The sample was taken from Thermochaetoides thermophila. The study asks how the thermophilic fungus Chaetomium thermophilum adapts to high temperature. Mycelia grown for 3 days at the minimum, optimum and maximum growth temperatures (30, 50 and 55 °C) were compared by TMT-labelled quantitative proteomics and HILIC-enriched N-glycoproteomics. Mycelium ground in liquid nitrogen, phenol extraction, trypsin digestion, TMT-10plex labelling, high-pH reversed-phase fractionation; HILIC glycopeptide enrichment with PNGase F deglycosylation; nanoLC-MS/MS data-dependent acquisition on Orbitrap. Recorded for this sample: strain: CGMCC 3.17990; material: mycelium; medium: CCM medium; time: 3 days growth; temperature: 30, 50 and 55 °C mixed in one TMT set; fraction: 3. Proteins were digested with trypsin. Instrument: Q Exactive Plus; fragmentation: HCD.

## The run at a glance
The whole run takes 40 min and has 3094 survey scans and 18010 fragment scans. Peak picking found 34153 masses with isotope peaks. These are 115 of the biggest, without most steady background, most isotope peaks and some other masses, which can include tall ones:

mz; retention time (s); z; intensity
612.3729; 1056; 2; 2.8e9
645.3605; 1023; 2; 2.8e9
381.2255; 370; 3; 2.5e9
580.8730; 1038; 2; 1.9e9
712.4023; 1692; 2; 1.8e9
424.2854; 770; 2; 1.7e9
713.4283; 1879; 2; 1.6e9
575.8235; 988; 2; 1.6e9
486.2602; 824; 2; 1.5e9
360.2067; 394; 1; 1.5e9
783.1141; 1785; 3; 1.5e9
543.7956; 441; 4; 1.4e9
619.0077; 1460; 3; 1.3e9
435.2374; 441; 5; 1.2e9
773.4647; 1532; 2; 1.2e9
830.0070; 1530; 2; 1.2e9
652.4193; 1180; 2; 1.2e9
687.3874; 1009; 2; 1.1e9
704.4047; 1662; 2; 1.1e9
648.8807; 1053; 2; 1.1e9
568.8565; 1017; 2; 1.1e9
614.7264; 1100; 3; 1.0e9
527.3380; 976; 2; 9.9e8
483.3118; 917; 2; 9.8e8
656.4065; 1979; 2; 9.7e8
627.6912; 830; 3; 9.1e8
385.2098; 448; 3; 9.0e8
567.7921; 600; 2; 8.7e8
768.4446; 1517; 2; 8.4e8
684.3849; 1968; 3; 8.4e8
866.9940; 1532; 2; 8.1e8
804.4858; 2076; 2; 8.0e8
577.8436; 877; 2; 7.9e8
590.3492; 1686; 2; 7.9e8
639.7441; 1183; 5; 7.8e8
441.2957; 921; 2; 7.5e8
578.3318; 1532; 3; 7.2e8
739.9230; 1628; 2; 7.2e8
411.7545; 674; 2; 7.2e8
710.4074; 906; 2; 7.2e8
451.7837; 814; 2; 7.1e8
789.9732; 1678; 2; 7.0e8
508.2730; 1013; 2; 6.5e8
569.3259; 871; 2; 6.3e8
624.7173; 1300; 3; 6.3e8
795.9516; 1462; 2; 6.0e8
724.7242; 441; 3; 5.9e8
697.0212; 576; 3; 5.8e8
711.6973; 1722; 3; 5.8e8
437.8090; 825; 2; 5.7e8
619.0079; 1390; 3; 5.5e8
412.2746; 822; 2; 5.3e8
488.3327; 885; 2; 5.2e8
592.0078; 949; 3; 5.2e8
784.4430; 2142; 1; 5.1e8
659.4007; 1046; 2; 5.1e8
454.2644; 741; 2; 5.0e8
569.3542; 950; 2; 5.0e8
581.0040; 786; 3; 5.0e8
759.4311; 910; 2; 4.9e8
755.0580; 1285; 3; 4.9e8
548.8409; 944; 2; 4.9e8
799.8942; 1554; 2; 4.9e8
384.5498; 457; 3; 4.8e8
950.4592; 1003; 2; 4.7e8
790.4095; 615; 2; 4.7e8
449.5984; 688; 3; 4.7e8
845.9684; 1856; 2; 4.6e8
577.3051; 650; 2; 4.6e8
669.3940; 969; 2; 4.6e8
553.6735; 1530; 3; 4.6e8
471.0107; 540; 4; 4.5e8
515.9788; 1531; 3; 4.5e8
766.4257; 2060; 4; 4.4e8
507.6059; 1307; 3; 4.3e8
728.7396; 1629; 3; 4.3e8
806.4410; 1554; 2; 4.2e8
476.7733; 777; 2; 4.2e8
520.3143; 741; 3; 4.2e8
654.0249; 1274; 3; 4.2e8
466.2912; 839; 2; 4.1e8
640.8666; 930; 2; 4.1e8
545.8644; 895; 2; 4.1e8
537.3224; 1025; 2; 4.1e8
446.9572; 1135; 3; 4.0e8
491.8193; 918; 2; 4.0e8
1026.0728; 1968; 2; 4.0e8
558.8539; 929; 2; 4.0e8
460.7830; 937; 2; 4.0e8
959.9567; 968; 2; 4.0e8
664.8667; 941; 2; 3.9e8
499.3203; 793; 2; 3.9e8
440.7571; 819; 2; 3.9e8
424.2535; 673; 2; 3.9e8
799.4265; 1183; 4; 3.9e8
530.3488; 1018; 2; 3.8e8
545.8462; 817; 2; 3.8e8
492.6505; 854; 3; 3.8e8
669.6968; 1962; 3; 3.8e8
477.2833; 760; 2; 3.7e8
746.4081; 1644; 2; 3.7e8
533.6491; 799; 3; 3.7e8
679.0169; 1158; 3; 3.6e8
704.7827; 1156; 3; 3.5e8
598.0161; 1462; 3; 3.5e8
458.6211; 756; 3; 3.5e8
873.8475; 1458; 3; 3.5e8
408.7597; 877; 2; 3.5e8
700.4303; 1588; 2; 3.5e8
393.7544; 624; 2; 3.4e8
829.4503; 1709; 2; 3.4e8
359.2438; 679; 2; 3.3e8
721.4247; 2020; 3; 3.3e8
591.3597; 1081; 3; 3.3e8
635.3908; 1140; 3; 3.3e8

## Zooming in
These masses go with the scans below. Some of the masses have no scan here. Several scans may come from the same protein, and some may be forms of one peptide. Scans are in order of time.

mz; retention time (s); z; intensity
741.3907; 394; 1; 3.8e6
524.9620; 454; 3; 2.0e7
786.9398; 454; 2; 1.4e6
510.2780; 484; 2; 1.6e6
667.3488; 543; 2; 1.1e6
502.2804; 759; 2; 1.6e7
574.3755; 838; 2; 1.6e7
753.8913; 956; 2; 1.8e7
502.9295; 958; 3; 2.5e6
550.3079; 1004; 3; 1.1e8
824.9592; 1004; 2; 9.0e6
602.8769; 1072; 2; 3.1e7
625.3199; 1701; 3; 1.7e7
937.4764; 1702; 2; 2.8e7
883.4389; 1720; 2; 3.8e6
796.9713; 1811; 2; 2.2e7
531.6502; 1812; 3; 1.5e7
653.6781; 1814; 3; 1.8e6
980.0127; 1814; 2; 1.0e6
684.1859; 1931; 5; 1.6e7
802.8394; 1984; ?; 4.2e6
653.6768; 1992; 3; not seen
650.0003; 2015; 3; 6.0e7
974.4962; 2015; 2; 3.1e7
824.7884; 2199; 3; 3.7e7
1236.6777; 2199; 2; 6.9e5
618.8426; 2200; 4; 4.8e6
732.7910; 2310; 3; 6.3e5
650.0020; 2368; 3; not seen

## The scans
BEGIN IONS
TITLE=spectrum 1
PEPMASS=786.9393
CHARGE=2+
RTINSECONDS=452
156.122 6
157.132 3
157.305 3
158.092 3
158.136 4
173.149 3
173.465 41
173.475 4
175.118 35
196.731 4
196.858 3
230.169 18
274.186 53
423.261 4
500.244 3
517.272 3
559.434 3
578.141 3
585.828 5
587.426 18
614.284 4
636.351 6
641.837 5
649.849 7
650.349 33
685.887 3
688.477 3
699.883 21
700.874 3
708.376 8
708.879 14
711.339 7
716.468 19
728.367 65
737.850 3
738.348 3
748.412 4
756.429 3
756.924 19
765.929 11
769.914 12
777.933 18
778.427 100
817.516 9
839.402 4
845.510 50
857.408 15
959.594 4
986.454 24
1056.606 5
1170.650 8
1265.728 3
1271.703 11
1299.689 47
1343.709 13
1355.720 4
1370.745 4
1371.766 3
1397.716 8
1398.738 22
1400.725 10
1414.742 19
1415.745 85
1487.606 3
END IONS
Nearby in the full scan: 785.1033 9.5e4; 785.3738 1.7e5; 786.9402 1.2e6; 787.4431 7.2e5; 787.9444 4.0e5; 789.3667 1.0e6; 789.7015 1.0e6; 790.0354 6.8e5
Putative IDs:
  [TMT6plex]-K[TMT6plex]EEPNNEVR (high)
Protein: Importin-95 (CTHT_0012280, G0S143, Chaetomium thermophilum)
Peak labels: 778.43 prec-NH3^2, 728.37 y6, 274.19 y2, 845.51 b3, 1299.69 b7, 175.12 y1, 650.35 b7^2, 986.45 y8, 699.88 b8^2, 716.47 b2, 777.93 prec-H2O^2, 587.43 b1, 230.17 cleaved tag, 857.41 y7, 1271.70 a7, 817.52 a3, 1170.65 b6, 711.34 y6-NH3, 585.83 b6^2, 641.84 b7-NH3^2, 1056.61 b5, 614.28 y5-NH3, 839.40 y7-H2O, 517.27 y4, 500.24 y4-NH3, 559.43 a1, 688.48 a2, 158.09 y1-NH3

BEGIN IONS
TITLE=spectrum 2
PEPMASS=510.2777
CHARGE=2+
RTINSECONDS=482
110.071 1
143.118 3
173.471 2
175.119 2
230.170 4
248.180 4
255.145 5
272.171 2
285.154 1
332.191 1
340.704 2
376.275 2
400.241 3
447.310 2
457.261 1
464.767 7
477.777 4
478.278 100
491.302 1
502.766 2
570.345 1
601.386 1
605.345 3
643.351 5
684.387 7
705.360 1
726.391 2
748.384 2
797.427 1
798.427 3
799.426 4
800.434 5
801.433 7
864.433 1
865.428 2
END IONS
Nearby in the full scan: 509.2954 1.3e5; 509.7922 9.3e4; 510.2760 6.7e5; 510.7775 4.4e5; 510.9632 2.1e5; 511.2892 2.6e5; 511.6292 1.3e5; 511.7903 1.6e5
Putative IDs:
  [TMT6plex]-M[Oxidation]GSINPR (fairly high)
Protein: Ribose-5-phosphate isomerase (CTHT_0031680, G0S4N8, Chaetomium thermophilum)
Peak labels: 478.28 prec-CH4SO^2, 684.39 b5-CH4SO, 255.15 y2-NH3, 643.35 y6, 230.17 cleaved tag, 748.38 b5, 175.12 y1, 272.17 y2, 457.26 b3-CH4SO, 570.35 b4-CH4SO, 285.15 y5-NH3^2

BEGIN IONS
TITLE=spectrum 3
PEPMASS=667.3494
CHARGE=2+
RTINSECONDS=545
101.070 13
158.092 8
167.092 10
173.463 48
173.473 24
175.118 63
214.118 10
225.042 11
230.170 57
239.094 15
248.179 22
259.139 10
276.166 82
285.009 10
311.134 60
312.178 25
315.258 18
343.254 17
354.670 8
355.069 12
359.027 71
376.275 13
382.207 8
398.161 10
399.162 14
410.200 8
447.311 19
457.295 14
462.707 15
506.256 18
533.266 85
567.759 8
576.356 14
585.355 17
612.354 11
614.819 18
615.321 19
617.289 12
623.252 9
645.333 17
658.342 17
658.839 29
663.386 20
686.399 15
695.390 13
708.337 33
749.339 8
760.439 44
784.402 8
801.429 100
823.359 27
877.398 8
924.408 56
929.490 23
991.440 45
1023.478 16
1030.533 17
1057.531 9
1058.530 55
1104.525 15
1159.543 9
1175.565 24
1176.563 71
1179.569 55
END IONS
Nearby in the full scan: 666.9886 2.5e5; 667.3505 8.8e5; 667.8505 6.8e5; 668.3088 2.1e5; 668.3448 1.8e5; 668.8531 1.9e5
Putative IDs:
  [TMT6plex]-LNQTDQETR (high)
Protein: Importin-95 (CTHT_0012280, G0S143, Chaetomium thermophilum)
Peak labels: 801.43 b5, 533.27 y4, 276.17 y2, 175.12 y1, 230.17 cleaved tag, 1058.53 b7, 991.44 y8, 658.84 prec-NH3^2, 929.49 b6, 315.26 a1, 1030.53 a7, 585.36 b3, 658.34 prec-H2O^2, 343.25 b1, 686.40 b4, 457.30 b2, 101.07 imm. Q, 259.14 y2-NH3, 158.09 y1-NH3, 877.40 y7, 749.34 y6, 784.40 b5-NH3

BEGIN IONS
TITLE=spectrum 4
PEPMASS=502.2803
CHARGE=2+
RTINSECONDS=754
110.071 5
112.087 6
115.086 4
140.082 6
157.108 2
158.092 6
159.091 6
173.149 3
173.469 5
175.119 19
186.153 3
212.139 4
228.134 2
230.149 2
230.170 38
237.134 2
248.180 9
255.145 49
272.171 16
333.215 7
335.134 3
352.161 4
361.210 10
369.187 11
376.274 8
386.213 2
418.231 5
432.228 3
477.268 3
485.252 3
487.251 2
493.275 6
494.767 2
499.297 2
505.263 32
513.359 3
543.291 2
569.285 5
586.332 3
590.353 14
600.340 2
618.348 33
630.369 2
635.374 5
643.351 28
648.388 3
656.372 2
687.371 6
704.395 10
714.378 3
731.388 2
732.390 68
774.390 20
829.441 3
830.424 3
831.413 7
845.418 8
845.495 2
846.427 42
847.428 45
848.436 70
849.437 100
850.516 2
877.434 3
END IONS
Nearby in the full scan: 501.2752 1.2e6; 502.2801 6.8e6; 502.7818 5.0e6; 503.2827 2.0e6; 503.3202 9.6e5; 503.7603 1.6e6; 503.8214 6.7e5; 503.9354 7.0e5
Against scan 2, the neutral mass is about 15.99 Da lighter. The peaks in common include scan 2's y1, y2 and y6. Shifted by that mass: that scan's b5 to 732.39.
Putative IDs:
  [TMT6plex]-MGSINPR (high)
Protein: Ribose-5-phosphate isomerase (CTHT_0031680, G0S4N8, Chaetomium thermophilum)
Peak labels: 732.39 b5, 255.15 y2-NH3, 230.17 cleaved tag, 618.35 b4, 505.26 b3, 643.35 y6, 175.12 y1, 272.17 y2, 590.35 a4, 369.19 y3-NH3, 704.40 a5, 361.21 b1, 333.22 a1, 493.28 prec-H2O^2, 158.09 y1-NH3, 112.09 imm. R-NH3, 418.23 b2, 586.33 y5, 829.44 b6, 714.38 b5-H2O, 477.27 a3, 499.30 y4, 600.34 b4-H2O, 487.25 b3-H2O, 157.11 y1-H2O, 386.21 y3

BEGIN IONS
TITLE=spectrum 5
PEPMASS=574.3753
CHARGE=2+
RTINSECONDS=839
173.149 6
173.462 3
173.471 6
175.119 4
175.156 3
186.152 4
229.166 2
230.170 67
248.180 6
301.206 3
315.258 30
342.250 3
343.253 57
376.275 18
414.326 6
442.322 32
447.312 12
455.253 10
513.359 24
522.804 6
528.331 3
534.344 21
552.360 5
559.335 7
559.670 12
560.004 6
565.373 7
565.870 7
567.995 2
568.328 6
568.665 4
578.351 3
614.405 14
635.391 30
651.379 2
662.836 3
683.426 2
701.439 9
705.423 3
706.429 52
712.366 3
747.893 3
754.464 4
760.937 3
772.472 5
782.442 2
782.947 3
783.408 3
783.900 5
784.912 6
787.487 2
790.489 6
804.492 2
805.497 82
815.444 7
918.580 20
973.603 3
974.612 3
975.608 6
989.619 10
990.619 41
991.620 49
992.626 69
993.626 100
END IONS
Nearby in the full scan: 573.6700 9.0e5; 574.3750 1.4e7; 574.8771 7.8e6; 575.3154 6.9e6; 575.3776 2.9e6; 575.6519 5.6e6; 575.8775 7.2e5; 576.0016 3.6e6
Putative IDs:
  [TMT6plex]-IVATSAK[TMT6plex] (high)
Protein: Ribose-5-phosphate isomerase (CTHT_0031680, G0S4N8, Chaetomium thermophilum)
Peak labels: 805.50 y6, 230.17 cleaved tag, 343.25 b1, 706.43 y5, 442.32 b2, 635.39 y4, 315.26 a1, 513.36 b3, 534.34 y3, 376.28 y1, 614.41 b4, 447.31 y2, 701.44 b5, 565.87 prec-H2O^2+i, 565.37 prec-H2O^2, 414.33 a2, 772.47 b6, 754.46 b6-H2O, 683.43 b5-H2O, 787.49 y6-H2O

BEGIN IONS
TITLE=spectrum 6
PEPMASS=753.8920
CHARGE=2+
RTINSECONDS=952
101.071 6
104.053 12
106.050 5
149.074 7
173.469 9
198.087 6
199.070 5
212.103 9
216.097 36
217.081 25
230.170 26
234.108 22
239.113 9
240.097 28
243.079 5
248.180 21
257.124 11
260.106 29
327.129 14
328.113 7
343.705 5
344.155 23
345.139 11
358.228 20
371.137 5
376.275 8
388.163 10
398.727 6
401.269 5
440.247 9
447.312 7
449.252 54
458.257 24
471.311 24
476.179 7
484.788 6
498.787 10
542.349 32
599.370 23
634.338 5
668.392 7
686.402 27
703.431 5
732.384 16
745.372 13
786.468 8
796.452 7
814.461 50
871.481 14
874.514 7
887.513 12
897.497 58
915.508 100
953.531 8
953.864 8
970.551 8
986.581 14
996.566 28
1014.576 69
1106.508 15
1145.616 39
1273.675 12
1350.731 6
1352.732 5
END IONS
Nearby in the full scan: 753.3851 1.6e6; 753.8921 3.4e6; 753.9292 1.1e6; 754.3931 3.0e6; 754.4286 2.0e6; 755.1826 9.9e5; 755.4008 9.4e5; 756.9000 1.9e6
Putative IDs:
  [TMT6plex]-QIAGSQTVMQQS (high)
Protein: Importin-95 (CTHT_0012280, G0S143, Chaetomium thermophilum)
Peak labels: 915.51 b7, 1014.58 b8, 897.50 b7-H2O, 814.46 b6, 1145.62 b9, 216.10 y2-H2O, 542.35 b3, 260.11 int(MQ), 996.57 b8-H2O, 686.40 b5, 230.17 cleaved tag, 217.08 y2-NH3, 471.31 b2, 344.16 y3-H2O, 599.37 b4, 234.11 y2, 358.23 b1, 986.58 a8, 745.37 prec-NH3^2, 1273.68 b10, 104.05 imm. M, 887.51 a7, 257.12 int(QQ), 345.14 y3-NH3, 388.16 int(MQQ), 786.47 a6, 668.39 b5-H2O, 796.45 b6-H2O, 476.18 y4-NH3, 101.07 imm. Q, 106.05 y1

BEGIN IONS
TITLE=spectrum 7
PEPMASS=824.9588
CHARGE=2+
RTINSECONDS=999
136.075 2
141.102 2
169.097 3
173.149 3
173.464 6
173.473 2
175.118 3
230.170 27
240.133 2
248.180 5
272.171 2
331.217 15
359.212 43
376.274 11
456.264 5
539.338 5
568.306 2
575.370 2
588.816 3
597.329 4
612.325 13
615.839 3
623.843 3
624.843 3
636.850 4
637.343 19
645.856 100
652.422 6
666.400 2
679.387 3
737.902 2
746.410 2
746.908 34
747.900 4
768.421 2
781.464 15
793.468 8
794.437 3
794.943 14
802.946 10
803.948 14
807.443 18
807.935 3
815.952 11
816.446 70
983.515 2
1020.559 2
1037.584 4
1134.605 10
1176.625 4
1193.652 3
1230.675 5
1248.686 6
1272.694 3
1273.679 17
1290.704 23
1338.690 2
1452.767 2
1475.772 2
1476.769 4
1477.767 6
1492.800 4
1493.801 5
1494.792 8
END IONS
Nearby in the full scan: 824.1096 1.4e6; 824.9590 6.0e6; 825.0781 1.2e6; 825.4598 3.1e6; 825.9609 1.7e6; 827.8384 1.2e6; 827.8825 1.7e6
Putative IDs:
  [TMT6plex]-EPPLTNRPWGPR (high)
Protein: Urease accessory protein ureG-like protein (CTHT_0002190, G0RZ97, Chaetomium thermophilum)
Peak labels: 645.86 y11^2, 816.45 prec-NH3^2, 359.21 b1, 230.17 cleaved tag, 1290.70 y11, 637.34 y11-NH3^2, 1273.68 y11-NH3, 331.22 a1, 612.33 y5, 815.95 prec-H2O^2, 456.26 b2, 1037.58 b7, 636.85 y11-H2O^2, 1176.63 y10-NH3, 597.33 y10^2, 1193.65 y10, 588.82 y10-NH3^2, 1272.69 y11-H2O, 175.12 y1, 679.39 int(PPLTNR), 272.17 y2, 666.40 b4, 737.90 b11^2, 1020.56 b7-NH3, 983.52 y8, 768.42 y6

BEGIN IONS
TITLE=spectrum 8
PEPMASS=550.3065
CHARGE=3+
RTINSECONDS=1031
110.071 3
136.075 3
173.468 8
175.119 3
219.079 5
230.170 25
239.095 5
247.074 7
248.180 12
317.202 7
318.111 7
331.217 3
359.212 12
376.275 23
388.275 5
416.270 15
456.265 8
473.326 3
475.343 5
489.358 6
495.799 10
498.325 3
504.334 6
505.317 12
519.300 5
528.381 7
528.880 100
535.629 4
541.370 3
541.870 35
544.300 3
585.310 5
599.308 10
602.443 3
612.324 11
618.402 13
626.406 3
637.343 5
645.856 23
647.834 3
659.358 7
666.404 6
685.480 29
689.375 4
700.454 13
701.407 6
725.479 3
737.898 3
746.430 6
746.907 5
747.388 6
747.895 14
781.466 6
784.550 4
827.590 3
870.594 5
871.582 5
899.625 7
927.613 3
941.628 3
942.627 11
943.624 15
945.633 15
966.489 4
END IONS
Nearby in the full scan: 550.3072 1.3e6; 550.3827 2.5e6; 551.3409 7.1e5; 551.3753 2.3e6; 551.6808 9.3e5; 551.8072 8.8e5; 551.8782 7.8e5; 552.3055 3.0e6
The same neutral mass as scan 7, in a different charge state. Shared peaks include scan 7's b1, b2, b4, b11^2, y1, y5 and y11^2.
Putative IDs:
  [TMT6plex]-EPPLTNRPWGPR (fairly high)
Protein: Urease accessory protein ureG-like protein (CTHT_0002190, G0RZ97, Chaetomium thermophilum)
Peak labels: 230.17 cleaved tag, 645.86 y11^2, 359.21 b1, 612.32 y5, 456.27 b2, 666.40 b4, 637.34 y11-NH3^2, 519.30 b7^2, 966.49 y8-NH3, 689.38 b10^2, 175.12 y1, 544.30 prec-H2O^3, 331.22 a1, 737.90 b11^2

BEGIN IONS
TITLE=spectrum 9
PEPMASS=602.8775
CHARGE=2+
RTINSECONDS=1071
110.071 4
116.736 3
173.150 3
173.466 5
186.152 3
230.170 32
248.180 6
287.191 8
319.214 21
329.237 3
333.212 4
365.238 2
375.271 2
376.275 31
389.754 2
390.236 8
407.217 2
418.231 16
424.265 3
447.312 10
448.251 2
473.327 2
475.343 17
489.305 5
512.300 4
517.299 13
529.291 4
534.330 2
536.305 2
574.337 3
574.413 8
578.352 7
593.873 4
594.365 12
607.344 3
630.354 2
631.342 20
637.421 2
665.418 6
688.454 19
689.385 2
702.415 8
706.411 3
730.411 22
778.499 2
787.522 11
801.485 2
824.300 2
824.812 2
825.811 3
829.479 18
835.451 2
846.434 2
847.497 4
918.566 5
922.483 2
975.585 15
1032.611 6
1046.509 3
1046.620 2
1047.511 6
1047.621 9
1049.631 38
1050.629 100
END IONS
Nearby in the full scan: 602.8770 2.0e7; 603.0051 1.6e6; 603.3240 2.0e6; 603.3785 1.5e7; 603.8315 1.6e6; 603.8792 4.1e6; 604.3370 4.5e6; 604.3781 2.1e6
Putative IDs:
  [TMT6plex]-GMVNVVK[TMT6plex] (high)
Protein: Isochorismatase-like domain-containing protein (CTHT_0024050, G0S546, Chaetomium thermophilum)
Peak labels: 230.17 cleaved tag, 376.28 y1, 730.41 b5, 631.34 b4, 688.45 y4, 829.48 b6, 475.34 y2, 418.23 b2, 517.30 b3, 594.37 prec-NH3^2, 787.52 y5, 574.41 y3, 702.42 a5, 390.24 a2, 287.19 b1, 489.31 a3, 918.57 y6, 593.87 prec-H2O^2, 801.49 a6

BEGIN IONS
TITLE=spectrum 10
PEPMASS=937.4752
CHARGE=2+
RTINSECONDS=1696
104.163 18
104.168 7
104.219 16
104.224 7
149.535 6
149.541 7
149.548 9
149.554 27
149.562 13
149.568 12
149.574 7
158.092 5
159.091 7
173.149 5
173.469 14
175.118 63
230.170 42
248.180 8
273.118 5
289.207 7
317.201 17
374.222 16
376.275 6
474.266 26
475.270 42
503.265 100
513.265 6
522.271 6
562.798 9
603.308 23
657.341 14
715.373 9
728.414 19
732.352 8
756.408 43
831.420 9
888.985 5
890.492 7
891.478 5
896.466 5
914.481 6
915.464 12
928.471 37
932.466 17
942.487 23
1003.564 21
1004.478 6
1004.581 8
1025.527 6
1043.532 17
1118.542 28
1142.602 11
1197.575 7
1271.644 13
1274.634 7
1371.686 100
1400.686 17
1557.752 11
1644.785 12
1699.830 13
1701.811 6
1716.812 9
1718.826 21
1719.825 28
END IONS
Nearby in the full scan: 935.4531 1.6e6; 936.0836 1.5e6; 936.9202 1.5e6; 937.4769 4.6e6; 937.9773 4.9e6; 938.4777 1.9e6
Putative IDs:
  [TMT6plex]-SGEPGVWTVEELADR (high)
Protein: Ribose-5-phosphate isomerase (CTHT_0031680, G0S4N8, Chaetomium thermophilum)
Peak labels: 503.27 b3, 1371.69 y12, 175.12 y1, 756.41 b6, 475.27 a3, 230.17 cleaved tag, 928.47 prec-H2O^2, 1118.54 y9, 474.27 y4, 603.31 y5, 942.49 b7, 728.41 a6, 1400.69 b11, 932.47 y8, 317.20 b1, 1043.53 b8, 374.22 b2, 657.34 b5, 1699.83 b14, 1271.64 b10, 1142.60 b9, 1557.75 y14, 831.42 y7, 732.35 y6, 289.21 a1, 159.09 imm. W, 1274.63 y11, 1025.53 b8-H2O, 273.12 y2-NH3, 158.09 y1-NH3

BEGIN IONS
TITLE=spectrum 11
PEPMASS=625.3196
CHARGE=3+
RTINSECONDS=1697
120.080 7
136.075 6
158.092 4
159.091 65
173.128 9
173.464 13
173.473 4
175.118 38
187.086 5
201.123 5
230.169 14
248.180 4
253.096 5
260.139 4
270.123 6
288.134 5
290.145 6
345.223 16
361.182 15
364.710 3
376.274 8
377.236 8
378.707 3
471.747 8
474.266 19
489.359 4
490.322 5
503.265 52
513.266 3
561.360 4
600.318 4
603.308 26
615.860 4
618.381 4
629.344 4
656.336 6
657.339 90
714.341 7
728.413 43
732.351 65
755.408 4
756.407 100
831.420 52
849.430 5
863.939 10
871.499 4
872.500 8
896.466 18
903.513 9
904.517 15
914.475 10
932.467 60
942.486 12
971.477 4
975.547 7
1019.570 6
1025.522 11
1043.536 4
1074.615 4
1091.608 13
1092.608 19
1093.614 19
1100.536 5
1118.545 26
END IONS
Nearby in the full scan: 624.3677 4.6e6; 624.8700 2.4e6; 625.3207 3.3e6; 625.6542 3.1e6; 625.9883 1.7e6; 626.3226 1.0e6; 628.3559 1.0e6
The same neutral mass as scan 10, at another charge and at about the same time. Recurring here: that scan's b8, y1, y4, y5, y6, y7, y8 and y9.
Putative IDs:
  [TMT6plex]-SGEPGVWTVEELADR (high)
Protein: Ribose-5-phosphate isomerase (CTHT_0031680, G0S4N8, Chaetomium thermophilum)
Peak labels: 756.41 b6, 657.34 b5, 159.09 imm. W, 732.35 y6, 932.47 y8, 503.27 b3, 831.42 y7, 728.41 a6, 175.12 y1, 603.31 y5, 1118.55 y9, 474.27 y4, 361.18 y3, 230.17 cleaved tag, 942.49 b7, 1025.52 b8-H2O, 173.13 int(TV-CO), 714.34 y6-H2O, 290.15 y2, 270.12 int(WT-H2O), 201.12 int(TV), 288.13 int(WT), 1100.54 y9-H2O, 629.34 a5, 600.32 b4, 158.09 y1-NH3, 260.14 int(WT-CO), 1043.54 b8
Likely co-fragmented peptide: [TMT6plex]-FLAGLGDAVR [z=2] - 345.22 y3, 490.32 b2, 561.36 b3, 618.38 b4, 871.50 y9, 903.51 b7

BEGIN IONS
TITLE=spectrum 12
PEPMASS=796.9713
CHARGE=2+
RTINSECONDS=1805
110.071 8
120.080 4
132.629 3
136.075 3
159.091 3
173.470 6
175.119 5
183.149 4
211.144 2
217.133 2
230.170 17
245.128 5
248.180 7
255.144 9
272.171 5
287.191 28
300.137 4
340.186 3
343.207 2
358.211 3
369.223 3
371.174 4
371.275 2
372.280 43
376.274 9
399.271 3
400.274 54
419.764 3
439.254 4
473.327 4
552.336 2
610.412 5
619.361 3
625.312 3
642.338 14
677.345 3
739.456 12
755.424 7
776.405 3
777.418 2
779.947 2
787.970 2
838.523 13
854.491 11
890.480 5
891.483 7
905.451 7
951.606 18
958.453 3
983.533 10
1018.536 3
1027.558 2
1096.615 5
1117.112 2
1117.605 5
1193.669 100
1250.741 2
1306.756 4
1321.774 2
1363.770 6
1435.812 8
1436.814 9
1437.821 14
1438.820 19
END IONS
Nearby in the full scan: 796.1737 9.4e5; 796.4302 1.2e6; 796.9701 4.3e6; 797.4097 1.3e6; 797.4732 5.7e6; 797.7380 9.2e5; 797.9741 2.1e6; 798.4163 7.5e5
Putative IDs:
  [TMT6plex]-GIPIEVLPMAAPR (high)
Protein: Ribose-5-phosphate isomerase (CTHT_0031680, G0S4N8, Chaetomium thermophilum)
Peak labels: 1193.67 y11, 400.27 b2, 372.28 a2, 287.19 b1, 951.61 b7, 230.17 cleaved tag, 642.34 y6, 838.52 b6, 739.46 b5, 854.49 y8, 983.53 y9, 255.14 y2-NH3, 755.42 y7, 175.12 y1, 1096.62 y10, 610.41 b4, 272.17 y2, 439.25 int(PIEV), 183.15 int(IP-CO), 1306.76 y12, 300.14 int(PMA), 371.17 int(PMAA), 340.19 int(PIE), 625.31 y6-NH3, 211.14 int(IP), 1250.74 b10, 552.34 int(PIEVL), 343.21 y3, 787.97 prec-H2O^2, 1321.77 b11

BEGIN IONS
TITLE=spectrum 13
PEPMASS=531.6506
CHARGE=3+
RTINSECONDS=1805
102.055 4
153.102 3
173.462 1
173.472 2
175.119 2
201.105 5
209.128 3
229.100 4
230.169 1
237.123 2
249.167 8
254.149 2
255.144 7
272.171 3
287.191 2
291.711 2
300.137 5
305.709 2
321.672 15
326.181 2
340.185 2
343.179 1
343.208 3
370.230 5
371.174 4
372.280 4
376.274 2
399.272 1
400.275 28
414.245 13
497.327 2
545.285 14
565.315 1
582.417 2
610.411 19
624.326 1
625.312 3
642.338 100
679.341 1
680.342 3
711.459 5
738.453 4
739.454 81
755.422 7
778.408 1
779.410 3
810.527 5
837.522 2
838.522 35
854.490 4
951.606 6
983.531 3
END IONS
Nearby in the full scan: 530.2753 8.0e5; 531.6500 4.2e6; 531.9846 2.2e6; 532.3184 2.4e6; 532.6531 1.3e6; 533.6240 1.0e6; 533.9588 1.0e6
Same neutral mass as scan 12, at another charge and at about the same time. Recurring here: scan 12's b7, y1, y2, y3, y6, y7, y8 and y9.
Putative IDs:
  [TMT6plex]-GIPIEVLPMAAPR (high)
Protein: Ribose-5-phosphate isomerase (CTHT_0031680, G0S4N8, Chaetomium thermophilum)
Peak labels: 642.34 y6, 739.45 b5, 838.52 b6, 400.28 b2, 610.41 b4, 321.67 y6^2, 545.29 y5, 414.25 y4, 255.14 y2-NH3, 755.42 y7, 951.61 b7, 711.46 a5, 300.14 int(PMA), 201.11 int(PM-CO), 810.53 a6, 854.49 y8, 371.17 int(PMAA), 372.28 a2, 229.10 int(PM), 102.06 imm. E, 272.17 y2, 343.21 y3, 983.53 y9, 625.31 y6-NH3, 340.19 int(PIE), 582.42 a4, 175.12 y1, 326.18 y3-NH3, 497.33 b3, 287.19 b1, 230.17 cleaved tag

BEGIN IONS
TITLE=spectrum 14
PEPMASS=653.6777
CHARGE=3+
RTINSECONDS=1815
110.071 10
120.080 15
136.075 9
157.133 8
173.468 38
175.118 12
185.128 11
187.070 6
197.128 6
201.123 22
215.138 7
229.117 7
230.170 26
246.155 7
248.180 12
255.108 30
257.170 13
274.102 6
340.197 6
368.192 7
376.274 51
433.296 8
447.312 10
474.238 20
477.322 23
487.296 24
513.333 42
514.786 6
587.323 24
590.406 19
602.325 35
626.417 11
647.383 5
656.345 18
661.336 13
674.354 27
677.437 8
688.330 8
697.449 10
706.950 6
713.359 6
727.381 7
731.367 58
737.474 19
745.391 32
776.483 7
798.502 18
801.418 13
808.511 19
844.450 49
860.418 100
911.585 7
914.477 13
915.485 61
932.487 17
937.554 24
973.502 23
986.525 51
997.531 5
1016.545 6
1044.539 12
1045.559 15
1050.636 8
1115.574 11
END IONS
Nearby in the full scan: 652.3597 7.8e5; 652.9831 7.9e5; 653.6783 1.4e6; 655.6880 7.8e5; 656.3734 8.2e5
Putative IDs:
  [TMT6plex]-EDISAN[Deamidated]LAALEDLQAR (high)
Protein: Urease accessory protein ureG-like protein (CTHT_0002190, G0RZ97, Chaetomium thermophilum)
Peak labels: 860.42 b6, 915.49 y8, 731.37 y6, 986.53 y9, 844.45 y7, 602.33 y5, 745.39 b5, 674.35 b4, 230.17 cleaved tag, 487.30 y4, 587.32 b3, 973.50 b7, 201.12 int(IS), 474.24 b2, 656.35 b4-H2O, 175.12 y1, 1044.54 b8, 185.13 int(LA), 1115.57 b9, 157.13 int(LA-CO), 229.12 int(DI), 246.16 y2, 727.38 b5-H2O, 713.36 y6-H2O, 187.07 int(AN[Deamidated]), 274.10 int(SAN[Deamidated]), 1016.55 a8

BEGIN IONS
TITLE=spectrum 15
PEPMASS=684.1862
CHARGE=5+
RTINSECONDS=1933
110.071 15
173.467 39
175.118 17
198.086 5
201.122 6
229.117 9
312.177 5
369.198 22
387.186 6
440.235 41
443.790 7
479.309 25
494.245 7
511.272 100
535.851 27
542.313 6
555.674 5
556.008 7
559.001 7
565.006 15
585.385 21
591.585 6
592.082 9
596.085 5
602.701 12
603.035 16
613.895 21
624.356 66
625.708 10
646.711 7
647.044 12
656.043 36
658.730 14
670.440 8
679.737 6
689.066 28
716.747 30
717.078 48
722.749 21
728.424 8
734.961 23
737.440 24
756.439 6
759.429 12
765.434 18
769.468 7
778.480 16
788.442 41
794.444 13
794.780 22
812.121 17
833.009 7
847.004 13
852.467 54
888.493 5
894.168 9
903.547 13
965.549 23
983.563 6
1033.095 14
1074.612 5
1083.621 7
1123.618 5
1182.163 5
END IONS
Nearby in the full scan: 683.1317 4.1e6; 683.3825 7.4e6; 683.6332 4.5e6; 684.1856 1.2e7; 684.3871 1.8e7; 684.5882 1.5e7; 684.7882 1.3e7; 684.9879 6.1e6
Putative IDs:
  [TMT6plex]-K[TMT6plex]AEVAIVGIESHIC[Carbamidomethyl]VTQSALDLLAAGHR (high)
Protein: Isochorismatase-like domain-containing protein (CTHT_0024050, G0S546, Chaetomium thermophilum)
Peak labels: 511.27 y5, 624.36 y6, 852.47 y8, 440.24 y4, 656.04 b14^3, 689.07 b15^3, 535.85 b6^2, 479.31 b5^2, 737.44 y7, 734.96 b10^2, 965.55 y9, 369.20 y3, 794.78 b18^3+i, 585.39 b7^2, 722.75 b16^3, 613.90 b8^2, 765.43 b17^3, 175.12 y1, 603.04 b13^3+i, 778.48 b11^2, 565.01 b12^3, 110.07 imm. H, 1033.10 b15^2, 794.44 b18^3, 847.00 b12^2, 903.55 b13^2, 602.70 b13^3, 229.12 int(EV), 894.17 b21^3, 670.44 b9^2, 1083.62 b16^2, 769.47 b11-H2O^2, 494.25 y5-NH3, 443.79 b4^2, 983.56 b14^2, 387.19 int(GIES), 201.12 int(VT), 1074.61 b16-H2O^2, 312.18 y2, 1123.62 y11, 1182.16 b18-H2O^2

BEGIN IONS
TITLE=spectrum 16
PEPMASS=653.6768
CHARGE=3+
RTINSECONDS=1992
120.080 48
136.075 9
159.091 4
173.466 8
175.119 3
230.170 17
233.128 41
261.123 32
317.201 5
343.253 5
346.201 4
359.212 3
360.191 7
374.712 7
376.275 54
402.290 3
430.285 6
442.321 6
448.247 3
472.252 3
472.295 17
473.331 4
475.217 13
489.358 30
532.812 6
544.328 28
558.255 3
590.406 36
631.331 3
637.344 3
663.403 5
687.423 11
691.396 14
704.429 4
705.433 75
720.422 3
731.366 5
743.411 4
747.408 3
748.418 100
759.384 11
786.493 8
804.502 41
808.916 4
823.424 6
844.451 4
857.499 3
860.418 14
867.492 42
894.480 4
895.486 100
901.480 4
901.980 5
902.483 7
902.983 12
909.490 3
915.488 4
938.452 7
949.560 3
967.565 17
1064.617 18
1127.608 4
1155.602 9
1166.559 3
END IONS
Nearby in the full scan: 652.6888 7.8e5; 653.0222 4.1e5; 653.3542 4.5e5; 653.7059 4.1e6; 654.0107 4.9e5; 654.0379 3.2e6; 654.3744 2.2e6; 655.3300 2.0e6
Putative IDs:
  [TMT6plex]-EDISAN[Deamidated]LAALEDLQAR (very low)
Protein: Urease accessory protein ureG-like protein (CTHT_0002190, G0RZ97, Chaetomium thermophilum), if the peptide is right
Peak labels: 230.17 cleaved tag, 860.42 b6, 731.37 y6, 915.49 y8, 844.45 y7, 175.12 y1, 359.21 b1

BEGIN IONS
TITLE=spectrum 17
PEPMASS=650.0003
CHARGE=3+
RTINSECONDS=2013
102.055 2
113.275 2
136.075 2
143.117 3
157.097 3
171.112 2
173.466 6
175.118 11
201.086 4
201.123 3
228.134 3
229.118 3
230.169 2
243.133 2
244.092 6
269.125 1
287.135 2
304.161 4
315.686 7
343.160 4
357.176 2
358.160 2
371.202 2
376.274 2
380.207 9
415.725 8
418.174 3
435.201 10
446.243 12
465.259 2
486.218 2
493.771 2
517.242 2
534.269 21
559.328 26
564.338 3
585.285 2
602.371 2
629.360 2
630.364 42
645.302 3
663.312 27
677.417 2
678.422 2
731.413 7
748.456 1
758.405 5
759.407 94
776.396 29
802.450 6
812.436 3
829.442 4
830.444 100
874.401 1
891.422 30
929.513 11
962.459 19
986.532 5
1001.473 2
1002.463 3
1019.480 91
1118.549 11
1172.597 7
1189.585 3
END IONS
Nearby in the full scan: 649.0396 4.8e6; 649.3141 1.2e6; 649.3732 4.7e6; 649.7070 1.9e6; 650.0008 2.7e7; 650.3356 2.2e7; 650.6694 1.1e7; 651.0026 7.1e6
Putative IDs:
  [TMT6plex]-TDLAEAVGADLEVMER (high)
Protein: Urease accessory protein ureG-like protein (CTHT_0002190, G0RZ97, Chaetomium thermophilum)
Peak labels: 830.44 b6, 759.41 b5, 1019.48 y9, 630.36 b4, 891.42 y7, 776.40 y6, 663.31 y5, 559.33 b3, 534.27 y4, 962.46 y8, 446.24 b2, 175.12 y1, 1118.55 y10, 929.51 b7, 435.20 y3, 731.41 a5, 1172.60 b10, 802.45 a6, 244.09 int(GAD), 986.53 b8, 201.09 int(AE), 304.16 y2, 343.16 int(VGAD), 1189.59 y11, 201.12 int(DL-CO), 143.12 int(AV-CO), 228.13 int(AVG), 1002.46 y9-NH3, 645.30 y5-H2O, 229.12 int(DL), 157.10 int(VG), 812.44 b6-H2O, 418.17 y3-NH3, 1001.47 y9-H2O, 243.13 int(LE), 102.06 imm. E, 358.16 int(DLE), 230.17 cleaved tag, 602.37 a4, 287.14 y2-NH3, 171.11 int(AV), 357.18 int(EAVG), 517.24 y4-NH3, 874.40 y7-NH3

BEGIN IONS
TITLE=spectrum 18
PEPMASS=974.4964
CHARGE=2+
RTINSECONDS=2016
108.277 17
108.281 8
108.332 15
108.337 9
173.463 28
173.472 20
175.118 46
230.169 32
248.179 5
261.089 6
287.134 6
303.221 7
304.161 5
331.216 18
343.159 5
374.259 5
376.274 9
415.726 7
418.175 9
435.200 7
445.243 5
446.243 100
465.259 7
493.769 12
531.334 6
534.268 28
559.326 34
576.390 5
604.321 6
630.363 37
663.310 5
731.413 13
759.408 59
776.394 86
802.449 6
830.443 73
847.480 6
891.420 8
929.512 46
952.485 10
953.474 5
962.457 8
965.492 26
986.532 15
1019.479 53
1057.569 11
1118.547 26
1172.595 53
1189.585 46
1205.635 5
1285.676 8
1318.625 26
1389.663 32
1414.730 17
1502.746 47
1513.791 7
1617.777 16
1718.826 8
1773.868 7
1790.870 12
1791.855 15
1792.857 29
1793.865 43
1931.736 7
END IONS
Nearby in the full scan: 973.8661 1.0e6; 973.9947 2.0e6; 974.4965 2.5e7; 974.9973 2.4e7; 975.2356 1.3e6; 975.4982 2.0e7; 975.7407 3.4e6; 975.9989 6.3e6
Same neutral mass as scan 17, at another charge and at about the same time. The peaks in common include that scan's y4, y5, y6, y7, y8, y9, y10 and y11.
Putative IDs:
  [TMT6plex]-TDLAEAVGADLEVMER (high)
Protein: Urease accessory protein ureG-like protein (CTHT_0002190, G0RZ97, Chaetomium thermophilum)
Peak labels: 446.24 b2, 776.39 y6, 830.44 b6, 759.41 b5, 1019.48 y9, 1172.60 b10, 1502.75 y14, 1189.59 y11, 175.12 y1, 929.51 b7, 630.36 b4, 559.33 b3, 1389.66 y13, 230.17 cleaved tag, 534.27 y4, 965.49 prec-H2O^2, 1318.63 y12, 1118.55 y10, 331.22 b1, 1414.73 b12, 1617.78 y15, 986.53 b8, 731.41 a5, 1057.57 b9, 418.18 y3-NH3, 891.42 y7, 962.46 y8, 1285.68 b11, 1513.79 b13, 303.22 a1, 1773.87 b15, 435.20 y3, 531.33 a3, 802.45 a6, 287.13 y2-NH3, 261.09 int(ME), 304.16 y2, 343.16 int(VGAD), 663.31 y5

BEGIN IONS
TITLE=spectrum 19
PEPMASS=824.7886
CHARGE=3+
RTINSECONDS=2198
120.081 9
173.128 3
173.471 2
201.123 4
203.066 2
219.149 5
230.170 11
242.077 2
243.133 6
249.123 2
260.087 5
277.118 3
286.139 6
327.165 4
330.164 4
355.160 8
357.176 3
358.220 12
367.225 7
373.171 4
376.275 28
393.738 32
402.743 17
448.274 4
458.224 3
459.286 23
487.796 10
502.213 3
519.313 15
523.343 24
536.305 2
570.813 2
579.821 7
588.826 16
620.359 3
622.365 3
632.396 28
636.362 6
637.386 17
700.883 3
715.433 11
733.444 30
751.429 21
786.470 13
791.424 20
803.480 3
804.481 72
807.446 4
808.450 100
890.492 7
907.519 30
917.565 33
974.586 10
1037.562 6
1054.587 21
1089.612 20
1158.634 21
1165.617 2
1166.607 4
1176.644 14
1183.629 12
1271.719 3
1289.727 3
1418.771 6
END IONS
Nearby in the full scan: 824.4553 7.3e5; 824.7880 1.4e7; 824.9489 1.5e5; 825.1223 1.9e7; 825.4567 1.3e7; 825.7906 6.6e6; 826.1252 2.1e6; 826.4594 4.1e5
Putative IDs:
  [TMT6plex]-FAAITALGDSLEFVGNNFK[TMT6plex] (high)
Protein: Importin-95 (CTHT_0012280, G0S143, Chaetomium thermophilum)
Peak labels: 808.45 y5, 804.48 b6, 917.57 b7, 907.52 y6, 733.44 b5, 376.28 y1, 632.40 b4, 523.34 y2, 751.43 y4, 1054.59 y7, 1158.63 b10-H2O, 791.42 y5-NH3, 1089.61 b9, 637.39 y3, 519.31 b3, 1176.64 b10, 786.47 b6-H2O, 1183.63 y8, 715.43 b5-H2O, 230.17 cleaved tag, 974.59 b8, 120.08 imm. F, 890.49 y6-NH3, 1418.77 b12, 286.14 int(LGD), 243.13 int(LE), 1037.56 y7-NH3, 260.09 int(GDS), 201.12 int(SL), 448.27 b2, 330.16 int(SLE), 1166.61 y8-NH3, 373.17 int(LGDS), 173.13 int(SL-CO), 620.36 y3-NH3, 1289.73 b11, 277.12 int(EF), 357.18 int(ALGD), 1271.72 b11-H2O, 203.07 int(DS), 249.12 int(EF-CO), 242.08 int(GDS-H2O), 1165.62 y8-H2O

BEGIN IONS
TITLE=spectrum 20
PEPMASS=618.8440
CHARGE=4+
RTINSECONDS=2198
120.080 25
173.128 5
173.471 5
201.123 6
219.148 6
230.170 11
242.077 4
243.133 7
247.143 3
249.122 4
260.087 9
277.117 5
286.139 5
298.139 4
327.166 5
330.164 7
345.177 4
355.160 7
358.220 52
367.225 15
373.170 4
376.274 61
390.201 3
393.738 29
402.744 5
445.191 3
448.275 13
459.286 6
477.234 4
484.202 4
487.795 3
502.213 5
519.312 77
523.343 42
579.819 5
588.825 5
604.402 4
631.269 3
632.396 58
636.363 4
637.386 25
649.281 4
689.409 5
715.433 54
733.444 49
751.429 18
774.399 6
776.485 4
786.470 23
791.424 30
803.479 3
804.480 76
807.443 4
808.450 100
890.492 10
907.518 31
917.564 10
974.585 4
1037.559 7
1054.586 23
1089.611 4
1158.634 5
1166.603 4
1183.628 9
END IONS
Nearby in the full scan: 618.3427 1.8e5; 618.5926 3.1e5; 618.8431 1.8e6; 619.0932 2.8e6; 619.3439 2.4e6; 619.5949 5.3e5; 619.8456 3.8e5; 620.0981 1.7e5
The same neutral mass as scan 19, in a different charge state and at about the same time. Recurring here: scan 19's y1, y2, y3, y4, y5, y6, y7 and y8.
Putative IDs:
  [TMT6plex]-FAAITALGDSLEFVGNNFK[TMT6plex] (high)
Protein: Importin-95 (CTHT_0012280, G0S143, Chaetomium thermophilum)
Peak labels: 808.45 y5, 519.31 b3, 804.48 b6, 376.27 y1, 632.40 b4, 715.43 b5-H2O, 733.44 b5, 523.34 y2, 907.52 y6, 791.42 y5-NH3, 637.39 y3, 120.08 imm. F, 786.47 b6-H2O, 1054.59 y7, 751.43 y4, 448.28 b2, 230.17 cleaved tag, 890.49 y6-NH3, 917.56 b7, 260.09 int(GDS), 1183.63 y8, 243.13 int(LE), 330.16 int(SLE), 1037.56 y7-NH3, 219.15 int(FV-CO), 201.12 int(SL), 1158.63 b10-H2O, 277.12 int(EF), 173.13 int(SL-CO), 286.14 int(LGD), 373.17 int(LGDS), 1166.60 y8-NH3, 242.08 int(GDS-H2O), 974.59 b8, 477.23 int(SLEF), 1089.61 b9, 776.49 a6, 604.40 a4, 249.12 int(EF-CO), 390.20 int(LEF), 445.19 int(DSLE), 247.14 int(FV)

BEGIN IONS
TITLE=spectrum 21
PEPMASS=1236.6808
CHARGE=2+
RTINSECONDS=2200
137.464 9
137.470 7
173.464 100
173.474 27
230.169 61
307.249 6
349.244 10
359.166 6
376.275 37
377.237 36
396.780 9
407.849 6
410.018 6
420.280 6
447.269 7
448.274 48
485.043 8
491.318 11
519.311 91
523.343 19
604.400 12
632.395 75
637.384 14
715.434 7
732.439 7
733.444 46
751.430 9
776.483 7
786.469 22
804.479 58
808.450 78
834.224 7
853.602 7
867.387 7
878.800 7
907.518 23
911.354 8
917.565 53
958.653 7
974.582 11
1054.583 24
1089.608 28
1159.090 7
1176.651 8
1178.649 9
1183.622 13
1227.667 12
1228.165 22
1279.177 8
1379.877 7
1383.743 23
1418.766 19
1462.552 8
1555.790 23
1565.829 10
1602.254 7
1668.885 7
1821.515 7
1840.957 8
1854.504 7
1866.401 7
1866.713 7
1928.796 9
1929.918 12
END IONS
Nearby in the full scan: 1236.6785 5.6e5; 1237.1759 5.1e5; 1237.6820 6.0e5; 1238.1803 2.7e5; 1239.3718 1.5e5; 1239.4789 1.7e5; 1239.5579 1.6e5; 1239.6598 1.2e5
The same neutral mass as scan 20, at another charge and at about the same time. Shared peaks include scan 20's y1, y2, y3, y4, y5, y6, y7 and y8.
Putative IDs:
  [TMT6plex]-FAAITALGDSLEFVGNNFK[TMT6plex] (high)
Protein: Importin-95 (CTHT_0012280, G0S143, Chaetomium thermophilum)
Peak labels: 519.31 b3, 808.45 y5, 632.40 b4, 230.17 cleaved tag, 804.48 b6, 917.57 b7, 448.27 b2, 733.44 b5, 376.28 y1, 377.24 b1, 1089.61 b9, 1054.58 y7, 1383.74 y10, 1555.79 y12, 907.52 y6, 1228.17 prec-NH3^2, 786.47 b6-H2O, 523.34 y2, 1418.77 b12, 637.38 y3, 1183.62 y8, 1227.67 prec-H2O^2, 604.40 a4, 491.32 a3, 974.58 b8, 1565.83 b13, 349.24 a1, 751.43 y4, 1176.65 b10, 1840.96 y15, 715.43 b5-H2O, 1668.89 y13, 776.48 a6, 420.28 a2

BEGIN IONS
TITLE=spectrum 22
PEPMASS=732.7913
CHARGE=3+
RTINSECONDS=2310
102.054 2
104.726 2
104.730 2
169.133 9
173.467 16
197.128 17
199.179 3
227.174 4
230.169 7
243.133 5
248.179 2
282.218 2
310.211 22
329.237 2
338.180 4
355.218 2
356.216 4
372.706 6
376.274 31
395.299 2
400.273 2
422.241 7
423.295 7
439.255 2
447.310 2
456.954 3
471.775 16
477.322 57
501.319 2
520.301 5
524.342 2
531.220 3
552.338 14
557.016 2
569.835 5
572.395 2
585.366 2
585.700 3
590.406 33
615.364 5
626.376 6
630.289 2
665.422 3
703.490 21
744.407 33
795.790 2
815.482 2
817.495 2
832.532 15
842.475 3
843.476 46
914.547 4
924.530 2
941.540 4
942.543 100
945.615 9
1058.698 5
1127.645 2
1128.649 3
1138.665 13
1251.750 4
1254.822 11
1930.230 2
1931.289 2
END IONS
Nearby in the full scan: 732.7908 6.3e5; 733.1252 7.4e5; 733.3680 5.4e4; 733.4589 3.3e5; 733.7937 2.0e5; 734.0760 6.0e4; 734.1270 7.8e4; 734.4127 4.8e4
Putative IDs:
  [TMT6plex]-VATNEVVPVLLQ[Deamidated]LLTK[TMT6plex] (high)
Protein: Importin-95 (CTHT_0012280, G0S143, Chaetomium thermophilum)
Peak labels: 942.54 b7, 477.32 y2, 843.48 b6, 744.41 b5, 590.41 y3, 376.27 y1, 310.21 int(PVL), 703.49 y4, 197.13 int(VP), 832.53 y5, 552.34 int(PVLLQ[Deamidated]), 1138.67 b9, 1254.82 y9, 169.13 int(VP-CO), 945.62 y6, 423.30 int(PVLL), 230.17 cleaved tag, 615.36 b4, 243.13 int(LQ[Deamidated]), 1058.70 y7, 914.55 a7, 356.22 int(LLQ[Deamidated]), 227.17 int(LL), 1251.75 b10, 665.42 int(PVLLQ[Deamidated]L), 199.18 int(LL-CO), 400.27 b2, 924.53 b7-H2O, 815.48 a6, 572.40 y3-H2O, 329.24 b1, 501.32 b3, 102.05 imm. E

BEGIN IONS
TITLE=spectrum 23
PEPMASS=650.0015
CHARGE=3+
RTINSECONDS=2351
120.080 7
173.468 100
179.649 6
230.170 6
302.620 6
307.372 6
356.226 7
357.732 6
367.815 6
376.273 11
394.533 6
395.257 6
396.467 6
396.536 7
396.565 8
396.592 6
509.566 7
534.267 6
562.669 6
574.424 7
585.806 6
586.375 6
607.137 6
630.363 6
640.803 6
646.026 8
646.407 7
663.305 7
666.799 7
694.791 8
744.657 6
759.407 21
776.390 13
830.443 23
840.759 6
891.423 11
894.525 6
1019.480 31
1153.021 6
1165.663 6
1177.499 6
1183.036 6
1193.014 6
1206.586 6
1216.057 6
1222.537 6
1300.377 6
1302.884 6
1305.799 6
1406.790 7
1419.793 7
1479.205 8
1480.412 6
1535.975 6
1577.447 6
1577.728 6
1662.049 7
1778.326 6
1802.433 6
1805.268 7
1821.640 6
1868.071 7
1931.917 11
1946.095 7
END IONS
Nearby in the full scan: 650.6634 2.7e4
The same precursor as scan 17, but 6 min later. Recurring here: scan 17's b4, b5, b6, y4, y5, y6, y7 and y9.
Putative IDs:
  [TMT6plex]-TDLAEAVGADLEVMER (high)
Protein: Urease accessory protein ureG-like protein (CTHT_0002190, G0RZ97, Chaetomium thermophilum)
Peak labels: 1019.48 y9, 830.44 b6, 759.41 b5, 776.39 y6, 891.42 y7, 663.31 y5, 630.36 b4, 534.27 y4, 230.17 cleaved tag

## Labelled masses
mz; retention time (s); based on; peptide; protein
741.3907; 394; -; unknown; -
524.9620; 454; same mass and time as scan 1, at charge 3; [TMT6plex]-K[TMT6plex]EEPNNEVR; Importin-95 (G0S143)
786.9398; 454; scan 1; [TMT6plex]-K[TMT6plex]EEPNNEVR; Importin-95 (G0S143)
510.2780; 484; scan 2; [TMT6plex]-M[Oxidation]GSINPR; Ribose-5-phosphate isomerase (G0S4N8)
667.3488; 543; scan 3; [TMT6plex]-LNQTDQETR; Importin-95 (G0S143)
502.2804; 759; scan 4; [TMT6plex]-MGSINPR; Ribose-5-phosphate isomerase (G0S4N8)
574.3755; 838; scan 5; [TMT6plex]-IVATSAK[TMT6plex]; Ribose-5-phosphate isomerase (G0S4N8)
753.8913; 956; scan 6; [TMT6plex]-QIAGSQTVMQQS; Importin-95 (G0S143)
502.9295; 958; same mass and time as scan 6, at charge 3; [TMT6plex]-QIAGSQTVMQQS; Importin-95 (G0S143)
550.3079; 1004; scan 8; [TMT6plex]-EPPLTNRPWGPR; Urease accessory protein ureG-like protein (G0RZ97)
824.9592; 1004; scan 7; [TMT6plex]-EPPLTNRPWGPR; Urease accessory protein ureG-like protein (G0RZ97)
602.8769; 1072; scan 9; [TMT6plex]-GMVNVVK[TMT6plex]; Isochorismatase-like domain-containing protein (G0S546)
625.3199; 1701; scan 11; [TMT6plex]-SGEPGVWTVEELADR; Ribose-5-phosphate isomerase (G0S4N8)
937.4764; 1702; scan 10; [TMT6plex]-SGEPGVWTVEELADR; Ribose-5-phosphate isomerase (G0S4N8)
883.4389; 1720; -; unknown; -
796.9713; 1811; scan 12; [TMT6plex]-GIPIEVLPMAAPR; Ribose-5-phosphate isomerase (G0S4N8)
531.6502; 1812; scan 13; [TMT6plex]-GIPIEVLPMAAPR; Ribose-5-phosphate isomerase (G0S4N8)
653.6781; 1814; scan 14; [TMT6plex]-EDISAN[Deamidated]LAALEDLQAR; Urease accessory protein ureG-like protein (G0RZ97)
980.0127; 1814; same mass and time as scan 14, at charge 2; [TMT6plex]-EDISAN[Deamidated]LAALEDLQAR; Urease accessory protein ureG-like protein (G0RZ97)
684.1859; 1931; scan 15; [TMT6plex]-K[TMT6plex]AEVAIVGIESHIC[Carbamidomethyl]VTQSALDLLAAGHR; Isochorismatase-like domain-containing protein (G0S546)
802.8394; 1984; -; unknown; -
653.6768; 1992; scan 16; [TMT6plex]-EDISAN[Deamidated]LAALEDLQAR (only a guess); Urease accessory protein ureG-like protein (G0RZ97), if the peptide is right
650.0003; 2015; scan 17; [TMT6plex]-TDLAEAVGADLEVMER; Urease accessory protein ureG-like protein (G0RZ97)
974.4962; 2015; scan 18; [TMT6plex]-TDLAEAVGADLEVMER; Urease accessory protein ureG-like protein (G0RZ97)
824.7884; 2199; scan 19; [TMT6plex]-FAAITALGDSLEFVGNNFK[TMT6plex]; Importin-95 (G0S143)
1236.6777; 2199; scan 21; [TMT6plex]-FAAITALGDSLEFVGNNFK[TMT6plex]; Importin-95 (G0S143)
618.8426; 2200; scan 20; [TMT6plex]-FAAITALGDSLEFVGNNFK[TMT6plex]; Importin-95 (G0S143)
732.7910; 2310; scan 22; [TMT6plex]-VATNEVVPVLLQ[Deamidated]LLTK[TMT6plex]; Importin-95 (G0S143)
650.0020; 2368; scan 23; [TMT6plex]-TDLAEAVGADLEVMER; Urease accessory protein ureG-like protein (G0RZ97)

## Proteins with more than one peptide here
- Scans 1, 3, 6, 19, 20, 21 and 22: 5 peptides of Importin-95 (CTHT_0012280, G0S143, Chaetomium thermophilum). These scans cover residues 85-93, 190-217, 322-337 and 866-877 of its 877 residues.
- Scans 2, 4, 5, 10, 11, 12 and 13: 4 peptides of Ribose-5-phosphate isomerase (CTHT_0031680, G0S4N8, Chaetomium thermophilum). These scans cover residues 129-135, 157-169, 177-183 and 221-235 of its 283 residues.
- Scans 7, 8, 14, 17, 18 and 23: 3 peptides of Urease accessory protein ureG-like protein (CTHT_0002190, G0RZ97, Chaetomium thermophilum). These scans cover residues 37-48, 121-136 and 194-209 of its 269 residues. Scan 16 may belong here too.
- Scans 9 and 15: 2 peptides of Isochorismatase-like domain-containing protein (CTHT_0024050, G0S546, Chaetomium thermophilum). These scans cover residues 109-136 and 187-193 of its 211 residues.